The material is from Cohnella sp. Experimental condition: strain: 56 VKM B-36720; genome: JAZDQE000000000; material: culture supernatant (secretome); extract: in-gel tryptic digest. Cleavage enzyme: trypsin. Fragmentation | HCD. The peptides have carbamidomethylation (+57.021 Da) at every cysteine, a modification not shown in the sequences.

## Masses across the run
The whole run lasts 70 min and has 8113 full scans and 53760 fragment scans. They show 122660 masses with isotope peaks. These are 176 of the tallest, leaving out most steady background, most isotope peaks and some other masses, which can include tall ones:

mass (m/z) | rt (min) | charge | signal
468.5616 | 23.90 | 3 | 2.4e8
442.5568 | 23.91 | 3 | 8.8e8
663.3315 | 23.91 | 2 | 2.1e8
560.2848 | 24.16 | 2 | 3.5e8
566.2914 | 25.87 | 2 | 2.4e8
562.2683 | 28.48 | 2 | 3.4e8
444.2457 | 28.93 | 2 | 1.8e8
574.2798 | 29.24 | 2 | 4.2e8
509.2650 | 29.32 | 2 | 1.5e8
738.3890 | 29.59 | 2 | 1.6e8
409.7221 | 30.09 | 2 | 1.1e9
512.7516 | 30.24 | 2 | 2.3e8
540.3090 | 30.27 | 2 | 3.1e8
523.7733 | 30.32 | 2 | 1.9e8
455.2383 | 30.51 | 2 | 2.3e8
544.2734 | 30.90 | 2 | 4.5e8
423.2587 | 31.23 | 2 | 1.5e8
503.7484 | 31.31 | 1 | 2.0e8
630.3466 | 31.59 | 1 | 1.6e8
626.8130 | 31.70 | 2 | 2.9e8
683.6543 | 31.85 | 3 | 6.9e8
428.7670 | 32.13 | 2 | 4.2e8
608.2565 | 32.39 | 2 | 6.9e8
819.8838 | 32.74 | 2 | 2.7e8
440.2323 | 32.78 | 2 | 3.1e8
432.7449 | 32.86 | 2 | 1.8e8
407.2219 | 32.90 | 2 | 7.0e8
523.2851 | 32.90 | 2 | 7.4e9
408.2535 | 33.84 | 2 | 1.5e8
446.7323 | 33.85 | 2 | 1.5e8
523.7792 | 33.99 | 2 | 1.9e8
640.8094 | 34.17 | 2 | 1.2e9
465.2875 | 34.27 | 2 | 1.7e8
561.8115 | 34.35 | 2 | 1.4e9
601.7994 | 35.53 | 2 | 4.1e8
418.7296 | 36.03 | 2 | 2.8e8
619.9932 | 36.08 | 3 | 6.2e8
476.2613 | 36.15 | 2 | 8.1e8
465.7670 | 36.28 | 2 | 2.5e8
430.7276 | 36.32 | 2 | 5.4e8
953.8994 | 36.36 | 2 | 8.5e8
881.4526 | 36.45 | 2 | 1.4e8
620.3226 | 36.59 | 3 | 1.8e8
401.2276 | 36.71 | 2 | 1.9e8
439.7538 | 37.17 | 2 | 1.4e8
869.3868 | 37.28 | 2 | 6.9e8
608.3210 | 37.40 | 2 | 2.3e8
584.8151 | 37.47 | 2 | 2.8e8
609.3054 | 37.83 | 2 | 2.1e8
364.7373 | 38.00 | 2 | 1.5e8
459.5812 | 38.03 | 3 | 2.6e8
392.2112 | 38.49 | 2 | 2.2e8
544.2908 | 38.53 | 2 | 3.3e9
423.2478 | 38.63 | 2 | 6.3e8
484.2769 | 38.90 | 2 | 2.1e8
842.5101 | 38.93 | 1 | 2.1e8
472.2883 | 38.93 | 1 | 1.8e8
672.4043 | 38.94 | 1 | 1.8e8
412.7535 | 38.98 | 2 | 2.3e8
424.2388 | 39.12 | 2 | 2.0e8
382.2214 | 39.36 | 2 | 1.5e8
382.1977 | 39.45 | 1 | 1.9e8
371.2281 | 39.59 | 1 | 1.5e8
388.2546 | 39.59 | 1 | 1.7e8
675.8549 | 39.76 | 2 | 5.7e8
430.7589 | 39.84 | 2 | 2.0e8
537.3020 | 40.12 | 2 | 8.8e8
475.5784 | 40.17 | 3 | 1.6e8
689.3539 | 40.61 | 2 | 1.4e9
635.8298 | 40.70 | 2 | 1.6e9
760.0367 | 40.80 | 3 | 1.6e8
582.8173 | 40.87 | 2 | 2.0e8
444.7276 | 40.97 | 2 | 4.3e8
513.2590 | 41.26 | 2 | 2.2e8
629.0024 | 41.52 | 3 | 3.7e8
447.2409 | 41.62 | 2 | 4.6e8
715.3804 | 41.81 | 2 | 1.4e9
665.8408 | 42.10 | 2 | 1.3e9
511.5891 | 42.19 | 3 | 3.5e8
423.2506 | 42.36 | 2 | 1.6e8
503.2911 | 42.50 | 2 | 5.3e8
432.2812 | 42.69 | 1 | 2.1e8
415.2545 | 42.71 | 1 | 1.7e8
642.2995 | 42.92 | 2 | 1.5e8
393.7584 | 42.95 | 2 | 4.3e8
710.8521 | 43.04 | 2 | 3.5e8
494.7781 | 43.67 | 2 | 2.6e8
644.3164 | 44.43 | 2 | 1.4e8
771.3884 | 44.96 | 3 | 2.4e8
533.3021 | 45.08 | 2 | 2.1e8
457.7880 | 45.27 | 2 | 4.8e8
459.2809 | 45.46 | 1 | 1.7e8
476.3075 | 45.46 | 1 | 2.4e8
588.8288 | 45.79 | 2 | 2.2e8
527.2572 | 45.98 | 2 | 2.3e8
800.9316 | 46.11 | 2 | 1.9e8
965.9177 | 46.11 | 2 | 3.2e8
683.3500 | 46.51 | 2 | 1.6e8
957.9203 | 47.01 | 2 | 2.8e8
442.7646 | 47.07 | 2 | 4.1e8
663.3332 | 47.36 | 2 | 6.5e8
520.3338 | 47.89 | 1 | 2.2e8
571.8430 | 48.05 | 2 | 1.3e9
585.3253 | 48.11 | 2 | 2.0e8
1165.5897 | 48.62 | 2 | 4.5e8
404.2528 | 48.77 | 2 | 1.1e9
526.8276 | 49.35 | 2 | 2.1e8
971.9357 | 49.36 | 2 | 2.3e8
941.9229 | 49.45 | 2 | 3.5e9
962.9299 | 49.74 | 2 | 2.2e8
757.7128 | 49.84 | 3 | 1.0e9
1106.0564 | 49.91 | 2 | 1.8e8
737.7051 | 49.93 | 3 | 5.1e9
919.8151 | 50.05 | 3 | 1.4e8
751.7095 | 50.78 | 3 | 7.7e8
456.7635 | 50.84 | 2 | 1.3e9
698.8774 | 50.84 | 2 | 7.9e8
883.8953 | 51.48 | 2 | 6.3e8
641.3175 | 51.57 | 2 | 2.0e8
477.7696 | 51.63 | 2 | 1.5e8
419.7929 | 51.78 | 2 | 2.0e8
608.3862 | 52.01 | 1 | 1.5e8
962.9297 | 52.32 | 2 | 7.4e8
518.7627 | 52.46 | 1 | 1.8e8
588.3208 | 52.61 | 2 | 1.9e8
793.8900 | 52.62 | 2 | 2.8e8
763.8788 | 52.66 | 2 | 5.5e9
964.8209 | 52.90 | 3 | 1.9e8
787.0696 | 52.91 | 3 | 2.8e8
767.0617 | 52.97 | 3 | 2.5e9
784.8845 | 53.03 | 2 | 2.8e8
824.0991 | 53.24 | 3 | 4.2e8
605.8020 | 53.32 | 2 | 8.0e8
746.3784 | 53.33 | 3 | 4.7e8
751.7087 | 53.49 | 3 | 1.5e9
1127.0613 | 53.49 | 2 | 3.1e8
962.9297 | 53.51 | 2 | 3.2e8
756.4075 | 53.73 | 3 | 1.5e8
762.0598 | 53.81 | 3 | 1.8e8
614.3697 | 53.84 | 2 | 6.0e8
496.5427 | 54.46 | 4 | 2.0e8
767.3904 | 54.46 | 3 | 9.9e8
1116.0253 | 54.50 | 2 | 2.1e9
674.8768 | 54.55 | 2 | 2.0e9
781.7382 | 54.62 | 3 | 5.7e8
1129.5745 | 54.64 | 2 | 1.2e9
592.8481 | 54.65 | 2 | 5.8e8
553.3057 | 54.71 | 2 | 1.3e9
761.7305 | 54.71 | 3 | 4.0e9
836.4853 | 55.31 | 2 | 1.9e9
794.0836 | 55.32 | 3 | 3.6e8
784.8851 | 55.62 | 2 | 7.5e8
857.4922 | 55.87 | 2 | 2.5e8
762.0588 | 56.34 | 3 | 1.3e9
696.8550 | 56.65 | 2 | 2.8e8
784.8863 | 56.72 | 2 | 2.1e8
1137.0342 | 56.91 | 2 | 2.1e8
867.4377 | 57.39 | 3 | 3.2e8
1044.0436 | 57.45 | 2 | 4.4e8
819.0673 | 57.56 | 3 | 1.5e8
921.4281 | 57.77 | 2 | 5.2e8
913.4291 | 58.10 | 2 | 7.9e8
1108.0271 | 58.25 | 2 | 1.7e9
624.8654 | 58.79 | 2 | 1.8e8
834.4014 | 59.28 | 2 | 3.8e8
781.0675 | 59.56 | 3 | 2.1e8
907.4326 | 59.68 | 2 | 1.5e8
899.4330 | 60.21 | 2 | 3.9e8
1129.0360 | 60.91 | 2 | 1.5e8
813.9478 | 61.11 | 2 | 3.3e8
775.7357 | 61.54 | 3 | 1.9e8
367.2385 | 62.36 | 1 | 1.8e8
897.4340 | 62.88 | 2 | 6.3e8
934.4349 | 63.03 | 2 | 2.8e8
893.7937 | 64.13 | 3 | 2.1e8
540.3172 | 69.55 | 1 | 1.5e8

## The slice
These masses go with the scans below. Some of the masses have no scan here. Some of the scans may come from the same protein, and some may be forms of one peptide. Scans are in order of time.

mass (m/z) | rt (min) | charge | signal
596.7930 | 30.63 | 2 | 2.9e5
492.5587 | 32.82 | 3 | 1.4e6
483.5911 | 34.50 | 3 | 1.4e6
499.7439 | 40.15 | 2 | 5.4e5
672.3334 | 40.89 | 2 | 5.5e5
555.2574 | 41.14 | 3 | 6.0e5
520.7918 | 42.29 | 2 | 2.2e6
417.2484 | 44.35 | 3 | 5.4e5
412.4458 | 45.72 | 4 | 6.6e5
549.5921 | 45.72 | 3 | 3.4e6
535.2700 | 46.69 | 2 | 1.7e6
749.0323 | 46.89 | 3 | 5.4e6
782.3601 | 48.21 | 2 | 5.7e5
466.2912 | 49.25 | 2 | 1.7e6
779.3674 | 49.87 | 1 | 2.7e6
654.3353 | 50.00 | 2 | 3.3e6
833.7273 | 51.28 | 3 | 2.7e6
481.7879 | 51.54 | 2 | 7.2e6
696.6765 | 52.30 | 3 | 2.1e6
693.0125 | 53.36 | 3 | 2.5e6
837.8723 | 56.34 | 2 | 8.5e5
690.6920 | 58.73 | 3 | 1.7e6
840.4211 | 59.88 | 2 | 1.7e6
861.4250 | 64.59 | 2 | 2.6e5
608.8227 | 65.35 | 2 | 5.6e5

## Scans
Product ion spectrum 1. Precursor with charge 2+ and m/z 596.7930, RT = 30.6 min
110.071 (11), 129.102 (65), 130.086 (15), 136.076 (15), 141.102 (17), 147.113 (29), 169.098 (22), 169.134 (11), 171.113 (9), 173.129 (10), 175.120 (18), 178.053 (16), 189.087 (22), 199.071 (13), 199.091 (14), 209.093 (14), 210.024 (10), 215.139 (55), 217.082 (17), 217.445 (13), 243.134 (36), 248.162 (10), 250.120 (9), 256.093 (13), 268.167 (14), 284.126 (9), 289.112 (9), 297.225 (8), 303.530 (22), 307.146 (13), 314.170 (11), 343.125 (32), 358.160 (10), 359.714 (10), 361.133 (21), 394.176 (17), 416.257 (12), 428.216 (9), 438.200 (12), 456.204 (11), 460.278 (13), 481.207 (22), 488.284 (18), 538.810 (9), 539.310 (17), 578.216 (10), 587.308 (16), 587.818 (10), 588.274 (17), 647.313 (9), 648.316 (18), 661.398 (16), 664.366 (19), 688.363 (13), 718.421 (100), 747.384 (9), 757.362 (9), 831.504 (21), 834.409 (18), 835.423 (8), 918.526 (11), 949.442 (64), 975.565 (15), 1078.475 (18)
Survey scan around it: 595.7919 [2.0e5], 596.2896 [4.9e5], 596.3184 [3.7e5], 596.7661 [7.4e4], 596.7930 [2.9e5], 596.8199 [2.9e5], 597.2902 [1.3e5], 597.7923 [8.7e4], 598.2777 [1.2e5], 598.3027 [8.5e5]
Peak labels: 147.113 = y1 +K, 648.316 = y6, 747.384 = y7 +V, 834.409 = y8 +S, 949.442 = y9 +D, 1078.475 = y10 +E, 243.134 = b2 +IE, 358.160 = b3 +D, 129.102 = y1-H2O, 130.086 = y1-NH3, 215.139 = a2
Proposed peptide: IEDSVNQAGMK isolated at M+1
Certainty: almost certain, 99%

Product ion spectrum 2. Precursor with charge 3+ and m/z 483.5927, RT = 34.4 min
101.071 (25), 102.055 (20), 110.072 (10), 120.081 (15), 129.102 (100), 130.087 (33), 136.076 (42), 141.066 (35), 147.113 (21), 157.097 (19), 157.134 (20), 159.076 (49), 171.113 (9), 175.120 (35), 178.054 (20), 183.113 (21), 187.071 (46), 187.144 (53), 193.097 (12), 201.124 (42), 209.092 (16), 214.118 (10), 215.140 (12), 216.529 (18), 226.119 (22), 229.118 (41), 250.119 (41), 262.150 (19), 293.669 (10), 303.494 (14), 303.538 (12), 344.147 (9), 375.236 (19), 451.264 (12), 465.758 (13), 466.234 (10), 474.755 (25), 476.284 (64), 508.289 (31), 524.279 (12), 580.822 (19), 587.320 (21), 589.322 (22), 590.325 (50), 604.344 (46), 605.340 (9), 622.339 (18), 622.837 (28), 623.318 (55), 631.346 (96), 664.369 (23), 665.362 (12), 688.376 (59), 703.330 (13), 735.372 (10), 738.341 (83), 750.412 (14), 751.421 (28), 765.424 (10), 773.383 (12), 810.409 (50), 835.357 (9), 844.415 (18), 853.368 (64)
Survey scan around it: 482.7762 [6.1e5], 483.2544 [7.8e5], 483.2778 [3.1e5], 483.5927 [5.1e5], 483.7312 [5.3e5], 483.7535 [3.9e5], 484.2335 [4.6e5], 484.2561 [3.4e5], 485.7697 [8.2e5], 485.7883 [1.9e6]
Peak labels: 175.120 = y1 +R, 262.150 = y2 +S, 375.236 = y3 +L, 476.284 = y4 +T, 604.344 = y5 +Q, 524.279 = y9++, 580.822 = y10++ +I, 631.346 = y11++ +T, 187.071 = b2 +GE, 773.383 = b7, 844.415 = b8 +A, 587.320 = y5-NH3, 293.669 = y5-H2O++, 622.339 = y11-H2O++, 622.837 = y11-NH3++, 159.076 = a2, 101.071 = imm. Q, 102.055 = imm. E
Proposed peptide: GETIRDTAQTLSR isolated at M+1
Certainty: almost certain, 99%

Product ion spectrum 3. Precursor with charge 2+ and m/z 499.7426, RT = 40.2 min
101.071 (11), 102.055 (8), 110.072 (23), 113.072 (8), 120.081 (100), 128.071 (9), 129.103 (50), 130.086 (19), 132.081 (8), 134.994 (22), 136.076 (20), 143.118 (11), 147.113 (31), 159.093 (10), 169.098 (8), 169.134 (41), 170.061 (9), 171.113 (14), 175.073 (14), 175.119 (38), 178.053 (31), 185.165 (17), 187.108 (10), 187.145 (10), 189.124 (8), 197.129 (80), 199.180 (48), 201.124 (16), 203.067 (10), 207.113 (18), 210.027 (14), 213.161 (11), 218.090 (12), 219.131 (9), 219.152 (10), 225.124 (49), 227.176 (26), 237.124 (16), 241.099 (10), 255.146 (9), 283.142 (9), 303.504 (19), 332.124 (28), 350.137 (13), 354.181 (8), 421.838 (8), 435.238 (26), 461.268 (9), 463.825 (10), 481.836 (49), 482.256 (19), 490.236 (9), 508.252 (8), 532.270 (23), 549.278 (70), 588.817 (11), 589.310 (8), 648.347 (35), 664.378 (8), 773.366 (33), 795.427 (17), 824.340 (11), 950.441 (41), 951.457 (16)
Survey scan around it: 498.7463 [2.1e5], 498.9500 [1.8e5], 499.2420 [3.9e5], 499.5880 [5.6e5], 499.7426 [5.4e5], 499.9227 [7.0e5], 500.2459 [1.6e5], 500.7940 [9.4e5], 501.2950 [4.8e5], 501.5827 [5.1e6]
Peak labels: 175.119 = y1 +R, 435.238 = y3 +PY, 549.278 = y4 +N, 648.347 = y5 +V, 795.427 = y6 +F, 203.067 = b2 +DS, 350.137 = b3 +F, 332.124 = b3-H2O, 175.073 = a2, 490.236 = precursor-H2O++, 120.081 = imm. F, 136.076 = imm. Y
Proposed peptide: DSFVNPYR isolated at M+1
Certainty: almost certain, 98%

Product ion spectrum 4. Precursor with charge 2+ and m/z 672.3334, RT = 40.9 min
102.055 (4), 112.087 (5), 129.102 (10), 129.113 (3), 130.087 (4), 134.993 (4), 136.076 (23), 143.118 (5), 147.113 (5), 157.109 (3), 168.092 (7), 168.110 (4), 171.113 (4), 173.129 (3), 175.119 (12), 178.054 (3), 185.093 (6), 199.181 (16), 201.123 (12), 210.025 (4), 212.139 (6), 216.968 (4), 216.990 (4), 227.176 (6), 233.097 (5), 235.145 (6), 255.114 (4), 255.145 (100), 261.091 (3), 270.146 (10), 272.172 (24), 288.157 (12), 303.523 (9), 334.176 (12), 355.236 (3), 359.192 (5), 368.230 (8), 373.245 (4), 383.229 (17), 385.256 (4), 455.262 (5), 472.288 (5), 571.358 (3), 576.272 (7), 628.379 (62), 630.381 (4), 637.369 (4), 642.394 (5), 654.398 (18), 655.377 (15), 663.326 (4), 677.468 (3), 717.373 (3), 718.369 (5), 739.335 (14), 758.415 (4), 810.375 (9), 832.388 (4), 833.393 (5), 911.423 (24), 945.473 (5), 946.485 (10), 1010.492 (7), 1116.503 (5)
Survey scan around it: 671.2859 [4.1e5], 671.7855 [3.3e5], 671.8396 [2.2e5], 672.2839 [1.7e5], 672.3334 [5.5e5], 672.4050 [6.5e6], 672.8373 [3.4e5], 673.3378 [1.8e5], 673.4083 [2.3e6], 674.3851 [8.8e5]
Peak labels: 175.119 = y1 +R, 576.272 = y6, 739.335 = y7 +Y, 810.375 = y8 +A, 911.423 = y9 +T, 1010.492 = y10 +V, 171.113 = b2 +GI, 334.176 = b3 +Y, 157.109 = y1-H2O, 143.118 = a2, 663.326 = precursor-H2O++, 102.055 = imm. E, 112.087 = imm. R-NH3, 129.113 = imm. R, 136.076 = imm. Y
Proposed peptide: GIYVTAYSAGGER
Certainty: almost certain, 99%

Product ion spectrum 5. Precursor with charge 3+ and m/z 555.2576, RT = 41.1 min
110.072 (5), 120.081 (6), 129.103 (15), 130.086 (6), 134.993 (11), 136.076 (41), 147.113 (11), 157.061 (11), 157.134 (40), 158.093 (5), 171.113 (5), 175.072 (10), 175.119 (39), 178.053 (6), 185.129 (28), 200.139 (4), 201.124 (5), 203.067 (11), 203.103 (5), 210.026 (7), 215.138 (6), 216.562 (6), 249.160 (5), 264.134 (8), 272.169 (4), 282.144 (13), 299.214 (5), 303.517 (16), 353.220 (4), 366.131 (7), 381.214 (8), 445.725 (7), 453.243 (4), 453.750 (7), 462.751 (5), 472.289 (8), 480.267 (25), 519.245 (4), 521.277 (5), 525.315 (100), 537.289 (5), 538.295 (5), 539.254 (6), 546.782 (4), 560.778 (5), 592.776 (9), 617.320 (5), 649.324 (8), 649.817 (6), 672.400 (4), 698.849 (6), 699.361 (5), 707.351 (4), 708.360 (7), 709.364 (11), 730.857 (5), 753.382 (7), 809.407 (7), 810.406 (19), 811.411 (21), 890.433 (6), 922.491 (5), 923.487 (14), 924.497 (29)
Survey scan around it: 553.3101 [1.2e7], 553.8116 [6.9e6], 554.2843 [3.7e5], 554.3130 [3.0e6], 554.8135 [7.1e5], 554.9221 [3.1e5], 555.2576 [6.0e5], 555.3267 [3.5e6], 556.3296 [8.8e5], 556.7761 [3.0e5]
Peak labels: 175.119 = y1 +R, 480.267 = y4 +PAH, 753.382 = y6 +CL, 890.433 = y7 +H, 445.725 = y7++, 519.245 = y8++ +M[+15.9949], 592.776 = y9++ +F, 649.324 = y10++ +L, 730.857 = y11++ +Y, 203.067 = b2 +SD, 366.131 = b3 +Y, 158.093 = y1-NH3, 560.778 = y9-CH4SO++, 617.320 = y10-CH4SO++, 698.849 = y11-CH4SO++, 175.072 = a2, 539.254 = int DYLF, 110.072 = imm. H, 120.081 = imm. F, 136.076 = imm. Y
Proposed peptide: SDYLFM[+15.9949]HCLPAHR isolated at M+1
Certainty: almost certain, 99%

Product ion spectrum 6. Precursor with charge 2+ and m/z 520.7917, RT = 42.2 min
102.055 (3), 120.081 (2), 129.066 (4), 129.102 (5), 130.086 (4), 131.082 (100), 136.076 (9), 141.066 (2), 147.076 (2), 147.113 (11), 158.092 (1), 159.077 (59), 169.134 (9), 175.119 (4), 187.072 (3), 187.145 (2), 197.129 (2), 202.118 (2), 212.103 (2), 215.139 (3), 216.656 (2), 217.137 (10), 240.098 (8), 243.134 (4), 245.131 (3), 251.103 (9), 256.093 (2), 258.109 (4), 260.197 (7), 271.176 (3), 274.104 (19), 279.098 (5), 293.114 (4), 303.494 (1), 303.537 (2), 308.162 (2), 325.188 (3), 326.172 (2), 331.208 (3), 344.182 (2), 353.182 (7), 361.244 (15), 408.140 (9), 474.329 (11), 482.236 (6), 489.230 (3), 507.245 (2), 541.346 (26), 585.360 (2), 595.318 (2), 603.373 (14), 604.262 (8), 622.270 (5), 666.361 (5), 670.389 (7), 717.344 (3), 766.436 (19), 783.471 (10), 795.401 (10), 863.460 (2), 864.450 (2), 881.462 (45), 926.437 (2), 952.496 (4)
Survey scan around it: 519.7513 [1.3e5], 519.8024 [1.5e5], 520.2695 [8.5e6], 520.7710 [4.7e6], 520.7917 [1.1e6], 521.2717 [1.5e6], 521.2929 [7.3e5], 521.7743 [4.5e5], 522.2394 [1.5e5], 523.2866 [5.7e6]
Peak labels: 175.119 = y1 +R, 331.208 = y3 +GV, 541.346 = y5 +PL, 271.176 = y5++, 670.389 = y6 +E, 783.471 = y7 +L, 258.109 = b2 +EQ, 158.092 = y1-NH3, 240.098 = b2-H2O, 353.182 = b3-H2O, 102.055 = a1
Proposed peptide: EQLEPLGVR
Certainty: almost certain, 98%

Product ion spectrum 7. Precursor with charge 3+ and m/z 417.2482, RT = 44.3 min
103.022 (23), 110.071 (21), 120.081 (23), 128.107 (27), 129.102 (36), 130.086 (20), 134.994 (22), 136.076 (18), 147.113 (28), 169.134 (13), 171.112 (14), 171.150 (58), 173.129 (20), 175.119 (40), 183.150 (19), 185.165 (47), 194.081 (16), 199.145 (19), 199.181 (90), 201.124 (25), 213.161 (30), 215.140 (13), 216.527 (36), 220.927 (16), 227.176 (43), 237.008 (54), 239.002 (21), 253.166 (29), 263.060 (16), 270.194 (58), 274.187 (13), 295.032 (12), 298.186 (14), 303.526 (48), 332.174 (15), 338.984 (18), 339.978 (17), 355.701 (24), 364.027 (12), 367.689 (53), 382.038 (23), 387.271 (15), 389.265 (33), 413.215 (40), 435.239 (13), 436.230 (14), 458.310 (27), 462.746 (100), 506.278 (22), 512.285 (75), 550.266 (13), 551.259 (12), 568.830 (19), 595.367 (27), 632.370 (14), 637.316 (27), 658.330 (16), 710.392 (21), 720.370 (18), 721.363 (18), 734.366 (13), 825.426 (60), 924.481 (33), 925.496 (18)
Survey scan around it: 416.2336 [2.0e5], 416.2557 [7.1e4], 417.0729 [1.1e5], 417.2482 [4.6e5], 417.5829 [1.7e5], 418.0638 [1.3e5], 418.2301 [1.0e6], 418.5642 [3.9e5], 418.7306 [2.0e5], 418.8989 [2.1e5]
Peak labels: 175.119 = y1 +R, 274.187 = y2 +V, 387.271 = y3 +I, 458.310 = y4 +A, 595.367 = y5 +H, 298.186 = y5++, 710.392 = y6 +D, 355.701 = y6++, 825.426 = y7 +D, 413.215 = y7++, 924.481 = y8 +V, 462.746 = y8++, 512.285 = y9++ +V, 568.830 = y10++ +L, 227.176 = b2 +IL, 199.181 = a2, 110.071 = imm. H
Proposed peptide: ILVVDDHAIVR
Certainty: almost certain, 99%

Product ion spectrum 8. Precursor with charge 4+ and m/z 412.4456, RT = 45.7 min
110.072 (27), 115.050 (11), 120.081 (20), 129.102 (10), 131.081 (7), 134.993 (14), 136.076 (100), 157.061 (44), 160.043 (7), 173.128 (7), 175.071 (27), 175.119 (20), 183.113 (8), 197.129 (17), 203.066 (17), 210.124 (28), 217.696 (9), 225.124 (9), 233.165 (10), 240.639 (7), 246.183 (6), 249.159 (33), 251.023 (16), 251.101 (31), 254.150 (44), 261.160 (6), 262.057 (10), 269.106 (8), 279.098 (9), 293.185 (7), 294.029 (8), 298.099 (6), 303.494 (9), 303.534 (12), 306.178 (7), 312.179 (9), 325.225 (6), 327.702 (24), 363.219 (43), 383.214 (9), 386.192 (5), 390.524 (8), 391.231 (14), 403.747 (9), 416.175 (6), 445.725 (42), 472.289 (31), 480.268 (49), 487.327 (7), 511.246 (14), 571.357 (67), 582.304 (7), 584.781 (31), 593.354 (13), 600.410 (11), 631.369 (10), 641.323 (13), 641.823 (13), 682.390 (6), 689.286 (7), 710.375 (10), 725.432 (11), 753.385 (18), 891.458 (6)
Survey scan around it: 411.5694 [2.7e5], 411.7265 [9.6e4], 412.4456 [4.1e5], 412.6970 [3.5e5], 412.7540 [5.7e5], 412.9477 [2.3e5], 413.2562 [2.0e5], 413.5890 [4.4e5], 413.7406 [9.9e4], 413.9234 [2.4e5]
Peak labels: 175.119 = y1 +R, 312.179 = y2 +H, 383.214 = y3 +A, 480.268 = y4 +P, 240.639 = y4++, 593.354 = y5 +L, 753.385 = y6 +C, 445.725 = y7++ +H, 511.246 = y8++ +M, 584.781 = y9++ +F, 641.323 = y10++ +L, 203.066 = b2 +SD, 175.071 = a2, 416.175 = int FMH, 110.072 = imm. H, 120.081 = imm. F, 136.076 = imm. Y, 641.823 = y10++ isotope
Proposed peptide: SDYLFMHCLPAHR
Certainty: almost certain, 99%

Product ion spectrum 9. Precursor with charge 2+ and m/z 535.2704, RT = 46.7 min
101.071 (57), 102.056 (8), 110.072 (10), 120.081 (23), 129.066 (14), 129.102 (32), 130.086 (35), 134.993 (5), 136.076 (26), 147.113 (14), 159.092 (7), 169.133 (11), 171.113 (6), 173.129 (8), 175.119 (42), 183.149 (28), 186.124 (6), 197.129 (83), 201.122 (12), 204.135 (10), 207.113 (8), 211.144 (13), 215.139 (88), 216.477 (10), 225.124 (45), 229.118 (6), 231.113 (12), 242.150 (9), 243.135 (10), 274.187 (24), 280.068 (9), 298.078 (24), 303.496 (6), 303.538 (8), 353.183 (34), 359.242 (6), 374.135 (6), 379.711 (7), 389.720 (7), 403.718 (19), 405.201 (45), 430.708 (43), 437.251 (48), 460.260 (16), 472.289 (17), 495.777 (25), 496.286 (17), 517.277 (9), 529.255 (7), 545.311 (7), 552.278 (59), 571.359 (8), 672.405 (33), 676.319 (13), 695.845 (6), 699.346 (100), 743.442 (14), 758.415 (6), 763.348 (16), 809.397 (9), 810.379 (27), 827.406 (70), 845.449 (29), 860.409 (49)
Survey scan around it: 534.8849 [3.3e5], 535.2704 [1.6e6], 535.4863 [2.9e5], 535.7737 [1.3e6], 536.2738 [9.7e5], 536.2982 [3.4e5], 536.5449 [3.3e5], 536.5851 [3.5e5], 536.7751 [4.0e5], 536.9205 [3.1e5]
Peak labels: 175.119 = y1 +R, 274.187 = y2 +V, 437.251 = y3 +Y, 552.278 = y4 +D, 699.346 = y5 +F, 827.406 = y6 +Q, 243.135 = b2 +EI, 809.397 = y6-H2O, 810.379 = y6-NH3, 405.201 = y6-H2O++, 225.124 = b2-H2O, 353.183 = b3-H2O, 102.056 = a1, 215.139 = a2, 242.150 = int IQ, 101.071 = imm. Q, 120.081 = imm. F, 136.076 = imm. Y
Proposed peptide: EIQFDYVR
Certainty: almost certain, 99%

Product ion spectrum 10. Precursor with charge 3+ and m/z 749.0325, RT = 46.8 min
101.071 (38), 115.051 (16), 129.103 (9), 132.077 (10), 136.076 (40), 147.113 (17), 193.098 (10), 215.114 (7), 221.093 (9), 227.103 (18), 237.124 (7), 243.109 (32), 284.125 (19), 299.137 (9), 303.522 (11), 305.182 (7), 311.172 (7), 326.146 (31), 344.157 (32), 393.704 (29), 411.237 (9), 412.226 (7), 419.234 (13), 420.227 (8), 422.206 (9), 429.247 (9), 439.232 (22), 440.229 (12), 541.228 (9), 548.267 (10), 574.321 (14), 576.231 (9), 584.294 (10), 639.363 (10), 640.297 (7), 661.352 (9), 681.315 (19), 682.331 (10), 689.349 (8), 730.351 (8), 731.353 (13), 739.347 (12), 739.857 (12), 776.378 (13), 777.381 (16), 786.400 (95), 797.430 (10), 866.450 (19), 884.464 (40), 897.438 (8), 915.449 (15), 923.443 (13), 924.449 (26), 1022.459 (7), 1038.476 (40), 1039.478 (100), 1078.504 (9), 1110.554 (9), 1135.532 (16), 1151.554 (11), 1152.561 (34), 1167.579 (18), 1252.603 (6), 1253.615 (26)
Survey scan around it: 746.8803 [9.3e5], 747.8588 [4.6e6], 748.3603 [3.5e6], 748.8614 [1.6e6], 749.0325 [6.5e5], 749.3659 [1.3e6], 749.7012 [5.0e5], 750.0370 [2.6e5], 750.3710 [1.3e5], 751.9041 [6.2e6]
Peak labels: 147.113 = y1 +K, 574.321 = y5, 689.349 = y6 +D, 786.400 = y7 +P, 393.704 = y7++, 915.449 = y8 +E, 1078.504 = y9 +Y, 1135.532 = y10 +G, 681.315 = y12++ +PE, 639.363 = b6, 797.430 = b8 +SA, 884.464 = b9 +S, 1110.554 = b11 +PE, 1167.579 = b12 +G, 584.294 = b12++, 730.351 = b14++ +YE, 129.103 = y1-H2O, 897.438 = y8-H2O, 866.450 = b9-H2O, 284.125 = int PEG, 541.228 = int PDAEQ, 576.231 = int PEGYE, 640.297 = int PDAEQV, 101.071 = imm. Q, 136.076 = imm. Y
Proposed peptide: LGIHFASASPEGYEPDAEQVK
Certainty: almost certain, 99%
Probably mixed in: GGQTIDFDLENGTK, charge 2, m/z 747.86; its peaks: 115.051 = b2, 243.109 = b3, 305.182 = y3, 344.157 = b4, 548.267 = y5, 661.352 = y6, 776.378 = y7, 923.443 = y8, 1038.476 = y9, 1151.554 = y10, 1252.603 = y11

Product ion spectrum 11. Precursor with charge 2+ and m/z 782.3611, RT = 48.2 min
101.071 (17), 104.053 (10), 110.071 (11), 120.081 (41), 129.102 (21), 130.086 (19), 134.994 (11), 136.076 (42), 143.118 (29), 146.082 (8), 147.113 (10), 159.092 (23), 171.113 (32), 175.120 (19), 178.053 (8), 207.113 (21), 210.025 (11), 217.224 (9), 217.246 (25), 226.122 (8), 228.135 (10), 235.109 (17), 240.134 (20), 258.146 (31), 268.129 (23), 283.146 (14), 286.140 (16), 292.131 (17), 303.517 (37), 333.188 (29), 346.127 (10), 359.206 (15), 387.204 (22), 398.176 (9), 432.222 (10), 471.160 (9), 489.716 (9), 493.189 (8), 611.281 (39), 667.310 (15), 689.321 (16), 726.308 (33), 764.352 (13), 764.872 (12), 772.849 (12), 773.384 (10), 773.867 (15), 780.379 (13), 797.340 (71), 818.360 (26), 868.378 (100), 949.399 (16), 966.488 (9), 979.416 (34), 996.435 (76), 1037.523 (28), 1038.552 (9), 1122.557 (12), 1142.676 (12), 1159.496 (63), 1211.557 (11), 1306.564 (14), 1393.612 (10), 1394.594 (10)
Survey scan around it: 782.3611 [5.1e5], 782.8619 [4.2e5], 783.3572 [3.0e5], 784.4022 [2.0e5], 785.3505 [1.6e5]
Peak labels: 175.120 = y1 +R, 333.188 = y3 +AS, 611.281 = y5 +YD, 726.308 = y6 +D, 797.340 = y7 +A, 868.378 = y8 +A, 996.435 = y9 +Q, 1159.496 = y10 +Y, 1306.564 = y11 +F, 1393.612 = y12 +S, 171.113 = b2 +GL, 258.146 = b3 +S, 979.416 = y9-NH3, 489.716 = y9-H2O++, 240.134 = b3-H2O, 387.204 = b4-H2O, 143.118 = a2, 207.113 = int SF-CO, 235.109 = int SF, 292.131 = int YQ, 101.071 = imm. Q, 120.081 = imm. F, 136.076 = imm. Y
Proposed peptide: GLSFYQAADYDASR
Certainty: almost certain, 99%

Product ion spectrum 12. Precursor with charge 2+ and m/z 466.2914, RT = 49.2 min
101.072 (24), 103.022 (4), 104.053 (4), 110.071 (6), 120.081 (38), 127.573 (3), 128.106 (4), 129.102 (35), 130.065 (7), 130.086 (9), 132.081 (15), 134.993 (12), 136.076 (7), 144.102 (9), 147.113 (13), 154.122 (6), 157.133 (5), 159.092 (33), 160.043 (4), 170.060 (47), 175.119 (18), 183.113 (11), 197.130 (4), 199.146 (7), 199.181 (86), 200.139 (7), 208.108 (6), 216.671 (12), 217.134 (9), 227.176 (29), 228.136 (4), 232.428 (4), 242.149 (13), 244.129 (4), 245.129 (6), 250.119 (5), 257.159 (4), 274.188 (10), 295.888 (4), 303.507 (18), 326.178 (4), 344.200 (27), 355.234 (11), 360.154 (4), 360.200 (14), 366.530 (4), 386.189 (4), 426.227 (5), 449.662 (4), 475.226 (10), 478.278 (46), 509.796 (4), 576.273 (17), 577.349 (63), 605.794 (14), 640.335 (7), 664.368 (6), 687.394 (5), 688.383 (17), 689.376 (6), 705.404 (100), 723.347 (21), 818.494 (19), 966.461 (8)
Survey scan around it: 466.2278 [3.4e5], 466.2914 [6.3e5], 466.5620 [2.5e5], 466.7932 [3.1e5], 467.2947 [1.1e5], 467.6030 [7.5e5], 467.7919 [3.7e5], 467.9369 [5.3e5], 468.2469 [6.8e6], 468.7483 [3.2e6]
Peak labels: 175.119 = y1 +R, 274.188 = y2 +V, 478.278 = y4 +GF, 577.349 = y5 +V, 705.404 = y6 +Q, 818.494 = y7 +L, 227.176 = b2 +IL, 355.234 = b3 +Q, 257.159 = y2-NH3, 688.383 = y6-NH3, 199.181 = a2, 200.139 = int QV-CO, 228.136 = int QV, 242.149 = int LQ, 101.072 = imm. Q, 120.081 = imm. F
Proposed peptide: ILQVGFVR
Certainty: almost certain, 99%
Probably mixed in: WPFDKFTDANR, charge 3, m/z 466.23; its peaks: 360.200 = y3, 475.226 = y4, 576.273 = y5, 723.347 = y6, 966.461 = y8

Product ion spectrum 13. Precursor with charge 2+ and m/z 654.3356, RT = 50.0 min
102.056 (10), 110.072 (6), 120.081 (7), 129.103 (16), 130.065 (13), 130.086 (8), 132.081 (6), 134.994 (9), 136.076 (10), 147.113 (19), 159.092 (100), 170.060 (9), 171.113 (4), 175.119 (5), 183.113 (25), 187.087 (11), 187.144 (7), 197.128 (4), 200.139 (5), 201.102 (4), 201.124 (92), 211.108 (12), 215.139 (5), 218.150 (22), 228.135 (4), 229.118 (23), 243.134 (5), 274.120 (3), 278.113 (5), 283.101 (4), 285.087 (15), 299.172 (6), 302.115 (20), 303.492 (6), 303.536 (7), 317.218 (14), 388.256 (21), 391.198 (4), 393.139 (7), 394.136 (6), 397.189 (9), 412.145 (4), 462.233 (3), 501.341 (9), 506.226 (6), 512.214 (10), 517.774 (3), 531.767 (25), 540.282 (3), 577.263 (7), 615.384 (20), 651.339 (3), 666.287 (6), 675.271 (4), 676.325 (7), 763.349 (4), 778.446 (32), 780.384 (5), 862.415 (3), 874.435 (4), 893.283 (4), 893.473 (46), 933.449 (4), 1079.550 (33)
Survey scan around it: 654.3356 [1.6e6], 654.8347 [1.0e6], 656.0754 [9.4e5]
Peak labels: 147.113 = y1 +K, 218.150 = y2 +A, 317.218 = y3 +V, 388.256 = y4 +A, 501.341 = y5 +I, 615.384 = y6 +N, 778.446 = y7 +Y, 893.473 = y8 +D, 1079.550 = y9 +W, 540.282 = y9++, 229.118 = b2 +EV, 129.103 = y1-H2O, 130.086 = y1-NH3, 200.139 = y2-H2O, 531.767 = y9-NH3++, 211.108 = b2-H2O, 397.189 = b3-H2O, 512.214 = b4-H2O, 102.056 = a1, 201.124 = a2, 171.113 = int AV, 228.135 = int NI, 274.120 = int WD-CO, 278.113 = int YN, 299.172 = int NIA, 302.115 = int WD, 391.198 = int YNI, 393.139 = int DYN, 462.233 = int YNIA, 506.226 = int DYNI, 136.076 = imm. Y, 159.092 = imm. W
Proposed peptide: EVWDYNIAVAK
Certainty: almost certain, 99%

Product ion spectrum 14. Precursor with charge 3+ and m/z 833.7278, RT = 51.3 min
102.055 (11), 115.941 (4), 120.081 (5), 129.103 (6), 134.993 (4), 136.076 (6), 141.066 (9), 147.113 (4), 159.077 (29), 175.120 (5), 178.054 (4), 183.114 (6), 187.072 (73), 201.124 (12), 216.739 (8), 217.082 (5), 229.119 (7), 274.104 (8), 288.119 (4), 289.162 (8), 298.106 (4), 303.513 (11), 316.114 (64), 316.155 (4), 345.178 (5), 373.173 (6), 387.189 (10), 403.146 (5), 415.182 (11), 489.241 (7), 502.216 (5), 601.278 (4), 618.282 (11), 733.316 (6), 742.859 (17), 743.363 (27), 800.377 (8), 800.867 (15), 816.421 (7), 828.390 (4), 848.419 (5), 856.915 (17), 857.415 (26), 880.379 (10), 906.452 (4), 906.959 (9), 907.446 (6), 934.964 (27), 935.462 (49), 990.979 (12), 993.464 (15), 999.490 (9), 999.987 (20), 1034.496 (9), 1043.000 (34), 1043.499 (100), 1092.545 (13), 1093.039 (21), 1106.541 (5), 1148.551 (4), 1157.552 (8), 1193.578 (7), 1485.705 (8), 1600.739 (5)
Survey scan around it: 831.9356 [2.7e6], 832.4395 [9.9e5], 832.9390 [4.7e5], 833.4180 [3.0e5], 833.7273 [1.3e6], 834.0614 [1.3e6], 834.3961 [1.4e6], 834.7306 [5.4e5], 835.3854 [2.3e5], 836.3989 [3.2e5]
Peak labels: 175.120 = y1 +R, 289.162 = y2 +N, 489.241 = y4 +AE, 618.282 = y5 +E, 733.316 = y6 +D, 880.379 = y7 +F, 993.464 = y8 +I, 1106.541 = y9 +I, 1193.578 = y10 +S, 742.859 = y13++ +GPH, 800.377 = y14++ +D, 856.915 = y15++ +I, 906.452 = y16++ +V, 934.964 = y17++ +G, 999.490 = y18++ +E, 1043.000 = y19++ +S, 1092.545 = y20++ +V, 187.072 = b2 +GE, 316.114 = b3 +E, 415.182 = b4 +V, 502.216 = b5 +S, 990.979 = y18-NH3++, 1034.496 = y19-NH3++, 1148.551 = y21-NH3++, 298.106 = b3-H2O, 159.077 = a2, 288.119 = a3, 387.189 = a4, 183.114 = int SI-H2O, 201.124 = int SI, 217.082 = int SE, 229.119 = int EV, 274.104 = int SEG, 373.173 = int VSEG, 102.055 = imm. E, 120.081 = imm. F, 743.363 = y13++ isotope, 857.415 = y15++ isotope, 906.959 = y16++ isotope, 935.462 = y17++ isotope, 999.987 = y18++ isotope, 1093.039 = y20++ isotope
Proposed peptide: GEEVSEGVIDGPHSIIFDEAENR
Certainty: almost certain, 99%

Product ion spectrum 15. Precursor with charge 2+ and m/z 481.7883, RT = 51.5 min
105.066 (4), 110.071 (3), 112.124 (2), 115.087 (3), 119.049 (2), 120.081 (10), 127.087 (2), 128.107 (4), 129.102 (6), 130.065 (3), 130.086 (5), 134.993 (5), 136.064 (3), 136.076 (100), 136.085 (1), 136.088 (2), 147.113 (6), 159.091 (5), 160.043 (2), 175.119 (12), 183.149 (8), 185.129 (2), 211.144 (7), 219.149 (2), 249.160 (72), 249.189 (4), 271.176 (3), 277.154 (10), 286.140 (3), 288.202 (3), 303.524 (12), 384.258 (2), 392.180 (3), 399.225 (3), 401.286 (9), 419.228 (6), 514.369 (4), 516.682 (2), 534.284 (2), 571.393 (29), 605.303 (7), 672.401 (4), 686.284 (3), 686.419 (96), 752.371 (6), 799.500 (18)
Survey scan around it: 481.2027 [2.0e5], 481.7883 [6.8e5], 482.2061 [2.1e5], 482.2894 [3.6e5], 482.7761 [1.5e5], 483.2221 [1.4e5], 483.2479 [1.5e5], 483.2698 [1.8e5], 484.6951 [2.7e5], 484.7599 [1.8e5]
Peak labels: 175.119 = y1 +R, 288.202 = y2 +I, 401.286 = y3 +I, 514.369 = y4 +I, 571.393 = y5 +G, 686.419 = y6 +D, 799.500 = y7 +L, 277.154 = b2 +YL, 392.180 = b3 +D, 271.176 = y2-NH3, 384.258 = y3-NH3, 249.160 = a2, 286.140 = int LDG, 399.225 = int LDGI, 136.076 = imm. Y
Proposed peptide: YLDGIIIR
Certainty: almost certain, 99%

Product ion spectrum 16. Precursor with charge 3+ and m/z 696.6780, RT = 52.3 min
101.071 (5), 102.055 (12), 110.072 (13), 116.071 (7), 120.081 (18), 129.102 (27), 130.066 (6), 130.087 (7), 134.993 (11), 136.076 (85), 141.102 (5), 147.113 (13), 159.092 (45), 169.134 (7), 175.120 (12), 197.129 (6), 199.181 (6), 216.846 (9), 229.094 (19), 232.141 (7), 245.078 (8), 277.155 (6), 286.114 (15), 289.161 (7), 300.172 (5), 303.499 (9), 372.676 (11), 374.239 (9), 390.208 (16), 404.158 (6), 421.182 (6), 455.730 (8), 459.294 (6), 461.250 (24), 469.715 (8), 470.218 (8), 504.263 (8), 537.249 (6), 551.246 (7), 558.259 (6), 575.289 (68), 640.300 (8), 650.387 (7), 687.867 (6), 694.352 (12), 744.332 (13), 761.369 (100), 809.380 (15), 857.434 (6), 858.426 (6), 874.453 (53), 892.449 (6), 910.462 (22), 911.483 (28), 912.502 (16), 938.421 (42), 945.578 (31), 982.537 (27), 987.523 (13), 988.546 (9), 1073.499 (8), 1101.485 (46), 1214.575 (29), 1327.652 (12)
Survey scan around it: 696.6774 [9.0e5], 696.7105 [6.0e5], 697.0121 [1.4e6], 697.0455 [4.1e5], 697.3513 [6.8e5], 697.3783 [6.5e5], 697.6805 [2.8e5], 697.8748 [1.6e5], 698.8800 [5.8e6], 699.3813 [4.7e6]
Peak labels: 175.120 = y1 +R, 289.161 = y2 +N, 390.208 = y3 +T, 461.250 = y4 +A, 575.289 = y5 +N, 761.369 = y6 +W, 874.453 = y7 +L, 694.352 = b7, 809.380 = b8 +D, 938.421 = b9 +E, 469.715 = b9++, 1101.485 = b10 +Y, 551.246 = b10++, 1214.575 = b11 +L, 1327.652 = b12 +L, 558.259 = y5-NH3, 372.676 = y6-NH3++, 857.434 = y7-NH3, 245.078 = int DE, 277.155 = int YL, 300.172 = int LW, 102.055 = imm. E, 110.072 = imm. H, 136.076 = imm. Y, 159.092 = imm. W, 470.218 = b9++ isotope
Proposed peptide: ALHESGVDEYLLWNATNR
Certainty: almost certain, 99%

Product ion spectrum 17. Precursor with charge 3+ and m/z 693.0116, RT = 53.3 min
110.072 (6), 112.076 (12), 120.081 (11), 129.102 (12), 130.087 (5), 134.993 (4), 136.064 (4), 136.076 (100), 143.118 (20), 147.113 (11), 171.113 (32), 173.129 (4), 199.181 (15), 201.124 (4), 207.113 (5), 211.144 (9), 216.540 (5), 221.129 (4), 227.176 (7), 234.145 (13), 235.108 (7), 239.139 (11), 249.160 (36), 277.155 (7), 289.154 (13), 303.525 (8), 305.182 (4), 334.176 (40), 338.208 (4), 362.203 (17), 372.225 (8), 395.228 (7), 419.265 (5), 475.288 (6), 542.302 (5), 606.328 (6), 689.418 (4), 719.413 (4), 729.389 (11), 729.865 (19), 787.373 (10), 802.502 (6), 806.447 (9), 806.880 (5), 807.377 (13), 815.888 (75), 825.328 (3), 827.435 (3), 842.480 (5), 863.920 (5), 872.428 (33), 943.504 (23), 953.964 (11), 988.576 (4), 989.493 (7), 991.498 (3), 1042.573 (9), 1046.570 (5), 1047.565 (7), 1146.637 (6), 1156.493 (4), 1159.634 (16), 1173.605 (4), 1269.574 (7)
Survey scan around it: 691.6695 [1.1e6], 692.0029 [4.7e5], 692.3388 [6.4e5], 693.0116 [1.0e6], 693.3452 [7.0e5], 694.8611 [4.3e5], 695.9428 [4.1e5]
Peak labels: 147.113 = y1 +K, 234.145 = y2 +S, 305.182 = y3 +A, 362.203 = y4 +G, 475.288 = y5 +I, 606.328 = y6 +M, 719.413 = y7 +L, 806.447 = y8 +S, 943.504 = y9 +H, 1042.573 = y10 +V, 1173.605 = y11 +M, 729.865 = y14++ +GNN, 787.373 = y15++ +D, 815.888 = y16++ +G, 872.428 = y17++ +I, 953.964 = y18++ +Y, 171.113 = b2 +VA, 334.176 = b3 +Y, 129.102 = y1-H2O, 130.087 = y1-NH3, 806.880 = y16-H2O++, 807.377 = y16-NH3++, 863.920 = y17-NH3++, 143.118 = a2, 173.129 = int SL-CO, 201.124 = int SL, 207.113 = int AY-CO, 235.108 = int AY, 249.160 = int YI-CO, 277.155 = int YI, 110.072 = imm. H, 136.076 = imm. Y
Proposed peptide: VAYIGDGNNMVHSLMIGASK
Certainty: almost certain, 99%
Probably mixed in: ILGNGELTAAISVK, charge 2, m/z 693.40; its peaks: 227.176 = b2, 689.418 = y7, 802.502 = y8, 988.576 = y10, 1159.634 = y12

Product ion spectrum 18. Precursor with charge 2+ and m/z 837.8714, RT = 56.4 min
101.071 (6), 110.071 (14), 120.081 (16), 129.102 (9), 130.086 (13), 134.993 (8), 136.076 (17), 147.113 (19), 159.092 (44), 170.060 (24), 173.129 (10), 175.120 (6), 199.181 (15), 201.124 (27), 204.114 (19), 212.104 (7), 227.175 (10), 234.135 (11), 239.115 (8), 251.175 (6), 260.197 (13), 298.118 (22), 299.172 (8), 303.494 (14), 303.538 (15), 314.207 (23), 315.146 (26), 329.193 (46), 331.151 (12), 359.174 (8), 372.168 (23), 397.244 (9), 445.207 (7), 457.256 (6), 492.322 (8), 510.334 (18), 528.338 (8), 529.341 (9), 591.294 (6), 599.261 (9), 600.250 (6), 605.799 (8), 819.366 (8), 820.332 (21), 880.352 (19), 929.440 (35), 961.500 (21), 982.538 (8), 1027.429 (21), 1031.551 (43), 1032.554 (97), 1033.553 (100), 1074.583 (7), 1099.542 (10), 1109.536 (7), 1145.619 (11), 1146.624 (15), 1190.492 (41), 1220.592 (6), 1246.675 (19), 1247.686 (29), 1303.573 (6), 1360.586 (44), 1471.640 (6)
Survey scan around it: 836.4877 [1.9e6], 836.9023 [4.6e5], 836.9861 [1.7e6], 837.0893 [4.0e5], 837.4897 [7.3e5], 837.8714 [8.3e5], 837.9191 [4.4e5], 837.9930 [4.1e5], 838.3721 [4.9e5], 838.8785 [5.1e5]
Peak labels: 175.120 = y1 +R, 329.193 = y3 +GP, 591.294 = y5 +FD, 880.352 = y7 +CE, 1027.429 = y8 +F, 1190.492 = y9 +Y, 1303.573 = y10 +I, 1360.586 = y11 +G, 315.146 = b2 +WQ, 372.168 = b3 +G, 1471.640 = y12-NH3, 298.118 = b2-NH3, 299.172 = int QGI, 101.071 = imm. Q, 120.081 = imm. F, 136.076 = imm. Y, 159.092 = imm. W
Proposed peptide: WQGIYFCEFDGPR
Certainty: almost certain, 99%

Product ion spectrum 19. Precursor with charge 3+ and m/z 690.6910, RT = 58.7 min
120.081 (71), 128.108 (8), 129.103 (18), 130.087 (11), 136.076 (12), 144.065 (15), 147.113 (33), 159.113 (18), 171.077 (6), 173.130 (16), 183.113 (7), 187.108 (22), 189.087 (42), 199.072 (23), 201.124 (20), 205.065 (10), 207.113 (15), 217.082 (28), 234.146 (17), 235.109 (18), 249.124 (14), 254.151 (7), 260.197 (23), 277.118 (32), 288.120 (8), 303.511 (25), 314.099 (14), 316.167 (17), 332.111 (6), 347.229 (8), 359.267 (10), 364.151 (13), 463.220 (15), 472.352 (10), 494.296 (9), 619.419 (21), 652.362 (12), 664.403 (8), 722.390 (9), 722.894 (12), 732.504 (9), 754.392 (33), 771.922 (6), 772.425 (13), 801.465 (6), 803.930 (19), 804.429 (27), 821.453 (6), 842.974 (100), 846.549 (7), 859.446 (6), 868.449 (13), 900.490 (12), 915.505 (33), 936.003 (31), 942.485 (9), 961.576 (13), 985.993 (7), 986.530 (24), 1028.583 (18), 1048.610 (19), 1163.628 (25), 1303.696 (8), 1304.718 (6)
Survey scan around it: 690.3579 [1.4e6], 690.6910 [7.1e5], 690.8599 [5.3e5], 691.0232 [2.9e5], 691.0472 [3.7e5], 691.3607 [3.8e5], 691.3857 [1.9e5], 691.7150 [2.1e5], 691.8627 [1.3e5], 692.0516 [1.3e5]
Peak labels: 147.113 = y1 +K, 234.146 = y2 +S, 347.229 = y3 +L, 494.296 = y4 +F, 664.403 = y6 +GL, 801.465 = y7 +H, 915.505 = y9 +GG, 1028.583 = y10 +L, 652.362 = y12++ +FQ, 754.392 = y14++ +GM[+15.9949], 803.930 = y15++ +V, 868.449 = y16++ +E, 187.108 = b2 +VS, 463.220 = b4 +FE, 129.103 = y1-H2O, 130.087 = y1-NH3, 722.390 = y14-CH4SO++, 771.922 = y15-CH4SO++, 859.446 = y16-H2O++, 316.167 = b3-H2O, 159.113 = a2, 364.151 = int SFE, 120.081 = imm. F, 722.894 = y14-CH4SO++ isotope, 772.425 = y15-CH4SO++ isotope, 804.429 = y15++ isotope
Proposed peptide: VSFEVGM[+15.9949]FQLGGHGLFLSK isolated at M+1
Certainty: almost certain, 99%

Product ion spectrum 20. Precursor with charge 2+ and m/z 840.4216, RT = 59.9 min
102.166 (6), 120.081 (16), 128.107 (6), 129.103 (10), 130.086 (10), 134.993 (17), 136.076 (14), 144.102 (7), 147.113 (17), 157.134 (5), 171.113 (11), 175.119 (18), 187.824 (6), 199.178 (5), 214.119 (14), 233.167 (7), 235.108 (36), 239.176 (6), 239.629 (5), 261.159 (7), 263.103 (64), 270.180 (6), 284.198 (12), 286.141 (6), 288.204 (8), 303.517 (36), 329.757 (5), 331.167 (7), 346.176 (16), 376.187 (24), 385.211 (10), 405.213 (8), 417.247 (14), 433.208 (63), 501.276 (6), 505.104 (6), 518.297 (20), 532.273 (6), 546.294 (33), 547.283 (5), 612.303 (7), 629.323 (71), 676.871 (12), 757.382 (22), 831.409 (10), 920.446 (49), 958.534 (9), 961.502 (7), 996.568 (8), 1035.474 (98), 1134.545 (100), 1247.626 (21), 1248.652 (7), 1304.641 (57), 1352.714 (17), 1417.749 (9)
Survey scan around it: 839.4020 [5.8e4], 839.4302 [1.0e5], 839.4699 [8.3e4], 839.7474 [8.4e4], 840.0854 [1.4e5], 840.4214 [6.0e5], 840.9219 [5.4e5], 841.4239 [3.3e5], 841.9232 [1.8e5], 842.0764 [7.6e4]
Peak labels: 175.119 = y1 +R, 288.204 = y2 +I, 417.247 = y3 +E, 532.273 = y4 +D, 629.323 = y5 +P, 757.382 = y6 +Q, 920.446 = y7 +Y, 1035.474 = y8 +D, 1134.545 = y9 +V, 1247.626 = y10 +L, 1304.641 = y11 +G, 263.103 = b2 +DF, 376.187 = b3 +L, 433.208 = b4 +G, 546.294 = b5 +L, 612.303 = y5-NH3, 235.108 = a2, 405.213 = a4, 518.297 = a5, 831.409 = precursor-H2O++, 171.113 = int LG, 233.167 = int FL-CO, 261.159 = int FL, 270.180 = int GLV, 284.198 = int LGL, 385.211 = int GLVD, 120.081 = imm. F, 136.076 = imm. Y
Proposed peptide: DFLGLVDYQPDEIR
Certainty: almost certain, 99%

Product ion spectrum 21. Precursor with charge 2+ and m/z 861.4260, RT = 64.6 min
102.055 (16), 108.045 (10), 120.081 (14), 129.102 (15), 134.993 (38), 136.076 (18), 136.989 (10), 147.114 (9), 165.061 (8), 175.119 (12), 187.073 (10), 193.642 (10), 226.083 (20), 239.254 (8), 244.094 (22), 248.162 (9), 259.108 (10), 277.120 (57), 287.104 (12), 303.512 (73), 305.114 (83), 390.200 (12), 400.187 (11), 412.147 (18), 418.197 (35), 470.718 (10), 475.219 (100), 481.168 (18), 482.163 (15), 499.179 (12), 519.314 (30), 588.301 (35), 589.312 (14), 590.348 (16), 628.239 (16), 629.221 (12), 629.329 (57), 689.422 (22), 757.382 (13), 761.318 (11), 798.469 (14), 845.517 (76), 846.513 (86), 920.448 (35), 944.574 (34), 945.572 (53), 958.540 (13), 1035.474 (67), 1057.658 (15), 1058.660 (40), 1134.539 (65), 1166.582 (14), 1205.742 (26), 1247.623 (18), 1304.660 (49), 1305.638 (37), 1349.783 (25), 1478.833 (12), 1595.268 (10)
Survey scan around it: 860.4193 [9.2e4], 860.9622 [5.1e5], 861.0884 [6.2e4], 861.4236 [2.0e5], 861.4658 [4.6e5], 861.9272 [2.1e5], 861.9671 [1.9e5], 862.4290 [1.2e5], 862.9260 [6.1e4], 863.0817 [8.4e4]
Compared with scan 20, this peptide measures about 42.01 Da heavier. Recurring here: that scan's y1, y5, y6, y7, y8, y9, y10 and y11. Moved by the same mass: that scan's b2 to 305.114, b3 to 418.197, b4 to 475.219, b5 to 588.301.
Peak labels: 175.119 = y1 +R, 629.329 = y5, 757.382 = y6 +Q, 920.448 = y7 +Y, 1035.474 = y8 +D, 1134.539 = y9 +V, 1247.623 = y10 +L, 1304.660 = y11 +G, 305.114 = b2 +[+42.0106]-DF, 418.197 = b3 +L, 475.219 = b4 +G, 588.301 = b5 +L, 287.104 = b2-H2O, 400.187 = b3-H2O, 277.120 = a2, 390.200 = a3, 102.055 = imm. E, 120.081 = imm. F, 136.076 = imm. Y
Proposed peptide: [+42.0106]-DFLGLVDYQPDEIR
Certainty: more likely than not, 80%

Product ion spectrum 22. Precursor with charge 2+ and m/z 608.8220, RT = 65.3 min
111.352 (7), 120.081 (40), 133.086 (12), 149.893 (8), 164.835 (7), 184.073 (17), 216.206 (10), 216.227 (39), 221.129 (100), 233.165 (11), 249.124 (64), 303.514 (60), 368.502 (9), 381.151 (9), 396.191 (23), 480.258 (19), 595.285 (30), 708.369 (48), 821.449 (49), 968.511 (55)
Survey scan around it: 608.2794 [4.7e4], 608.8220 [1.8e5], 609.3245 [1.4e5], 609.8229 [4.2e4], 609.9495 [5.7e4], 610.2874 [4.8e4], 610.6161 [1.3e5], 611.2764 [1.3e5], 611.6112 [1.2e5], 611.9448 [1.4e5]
Peak labels: -
Proposed peptide: unidentified

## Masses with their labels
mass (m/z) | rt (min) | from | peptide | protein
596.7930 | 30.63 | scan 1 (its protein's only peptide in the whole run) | IEDSVNQAGMK isolated at M+1 | Extracellular solute-binding protein (A0ABT6TCV5) (rests on one peptide)
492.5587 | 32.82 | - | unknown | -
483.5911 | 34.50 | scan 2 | GETIRDTAQTLSR isolated at M+1 | argF
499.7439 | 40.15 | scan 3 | DSFVNPYR isolated at M+1 | Glycoside hydrolase (A0ABT6TG67)
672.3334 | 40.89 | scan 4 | GIYVTAYSAGGER | a variant or close relative of Glycoside hydrolase (A0ABT6TG67)
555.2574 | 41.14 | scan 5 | SDYLFM[+15.9949]HCLPAHR isolated at M+1 | argF
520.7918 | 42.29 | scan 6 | EQLEPLGVR | Glycoside hydrolase (A0ABT6TG67)
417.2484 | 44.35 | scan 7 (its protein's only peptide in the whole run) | ILVVDDHAIVR | Response regulator transcription factor (A0ABT6TCR6) (rests on one peptide)
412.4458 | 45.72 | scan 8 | SDYLFMHCLPAHR | argF
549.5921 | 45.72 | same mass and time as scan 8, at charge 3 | SDYLFMHCLPAHR | argF
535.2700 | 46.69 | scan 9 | EIQFDYVR | Glycoside hydrolase (A0ABT6TG67)
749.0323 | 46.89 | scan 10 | LGIHFASASPEGYEPDAEQVK | argF
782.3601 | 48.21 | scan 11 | GLSFYQAADYDASR | Gfo/Idh/MocA family oxidoreductase (A0ABT6TAX2)
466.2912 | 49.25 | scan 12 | ILQVGFVR | Gfo/Idh/MocA family oxidoreductase (A0ABT6TAX2)
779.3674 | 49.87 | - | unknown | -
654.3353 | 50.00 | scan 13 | EVWDYNIAVAK | Glycoside hydrolase (A0ABT6TG67)
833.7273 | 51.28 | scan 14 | GEEVSEGVIDGPHSIIFDEAENR | argF
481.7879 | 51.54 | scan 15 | YLDGIIIR | argF
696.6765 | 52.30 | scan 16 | ALHESGVDEYLLWNATNR | Glycoside hydrolase (A0ABT6TG67)
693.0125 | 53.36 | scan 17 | VAYIGDGNNMVHSLMIGASK | argF
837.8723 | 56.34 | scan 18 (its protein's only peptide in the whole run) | WQGIYFCEFDGPR | Secondary thiamine-phosphate synthase enzyme (A0A3D9JQJ6) (rests on one peptide)
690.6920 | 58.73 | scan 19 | VSFEVGM[+15.9949]FQLGGHGLFLSK isolated at M+1 | argF
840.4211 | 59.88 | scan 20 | DFLGLVDYQPDEIR | argF
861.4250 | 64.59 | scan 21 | [+42.0106]-DFLGLVDYQPDEIR (uncertain) | argF, if the peptide is right
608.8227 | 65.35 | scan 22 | unknown | -

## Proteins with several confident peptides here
- Scans 2, 5, 8, 10, 14, 15, 17, 19 and 20: 8 peptides of Ornithine carbamoyltransferase (argF, A0ABT6TU46, Cohnella hashimotonis). These scans cover residues 19-32, 72-90, 98-118, 168-208 and 273-308 of its 320 residues. Scan 21 may belong here too.
- Scans 3, 4, 6, 9, 13 and 16: 6 peptides of Glycoside hydrolase (KB449_08095, A0ABT6TG67, Cohnella hashimotonis) or of its close relatives.
- Scans 11 and 12: 2 peptides of Gfo/Idh/MocA family oxidoreductase (KB449_03405, A0ABT6TAX2, Cohnella hashimotonis). These scans cover residues 118-125 and 214-227 of its 352 residues.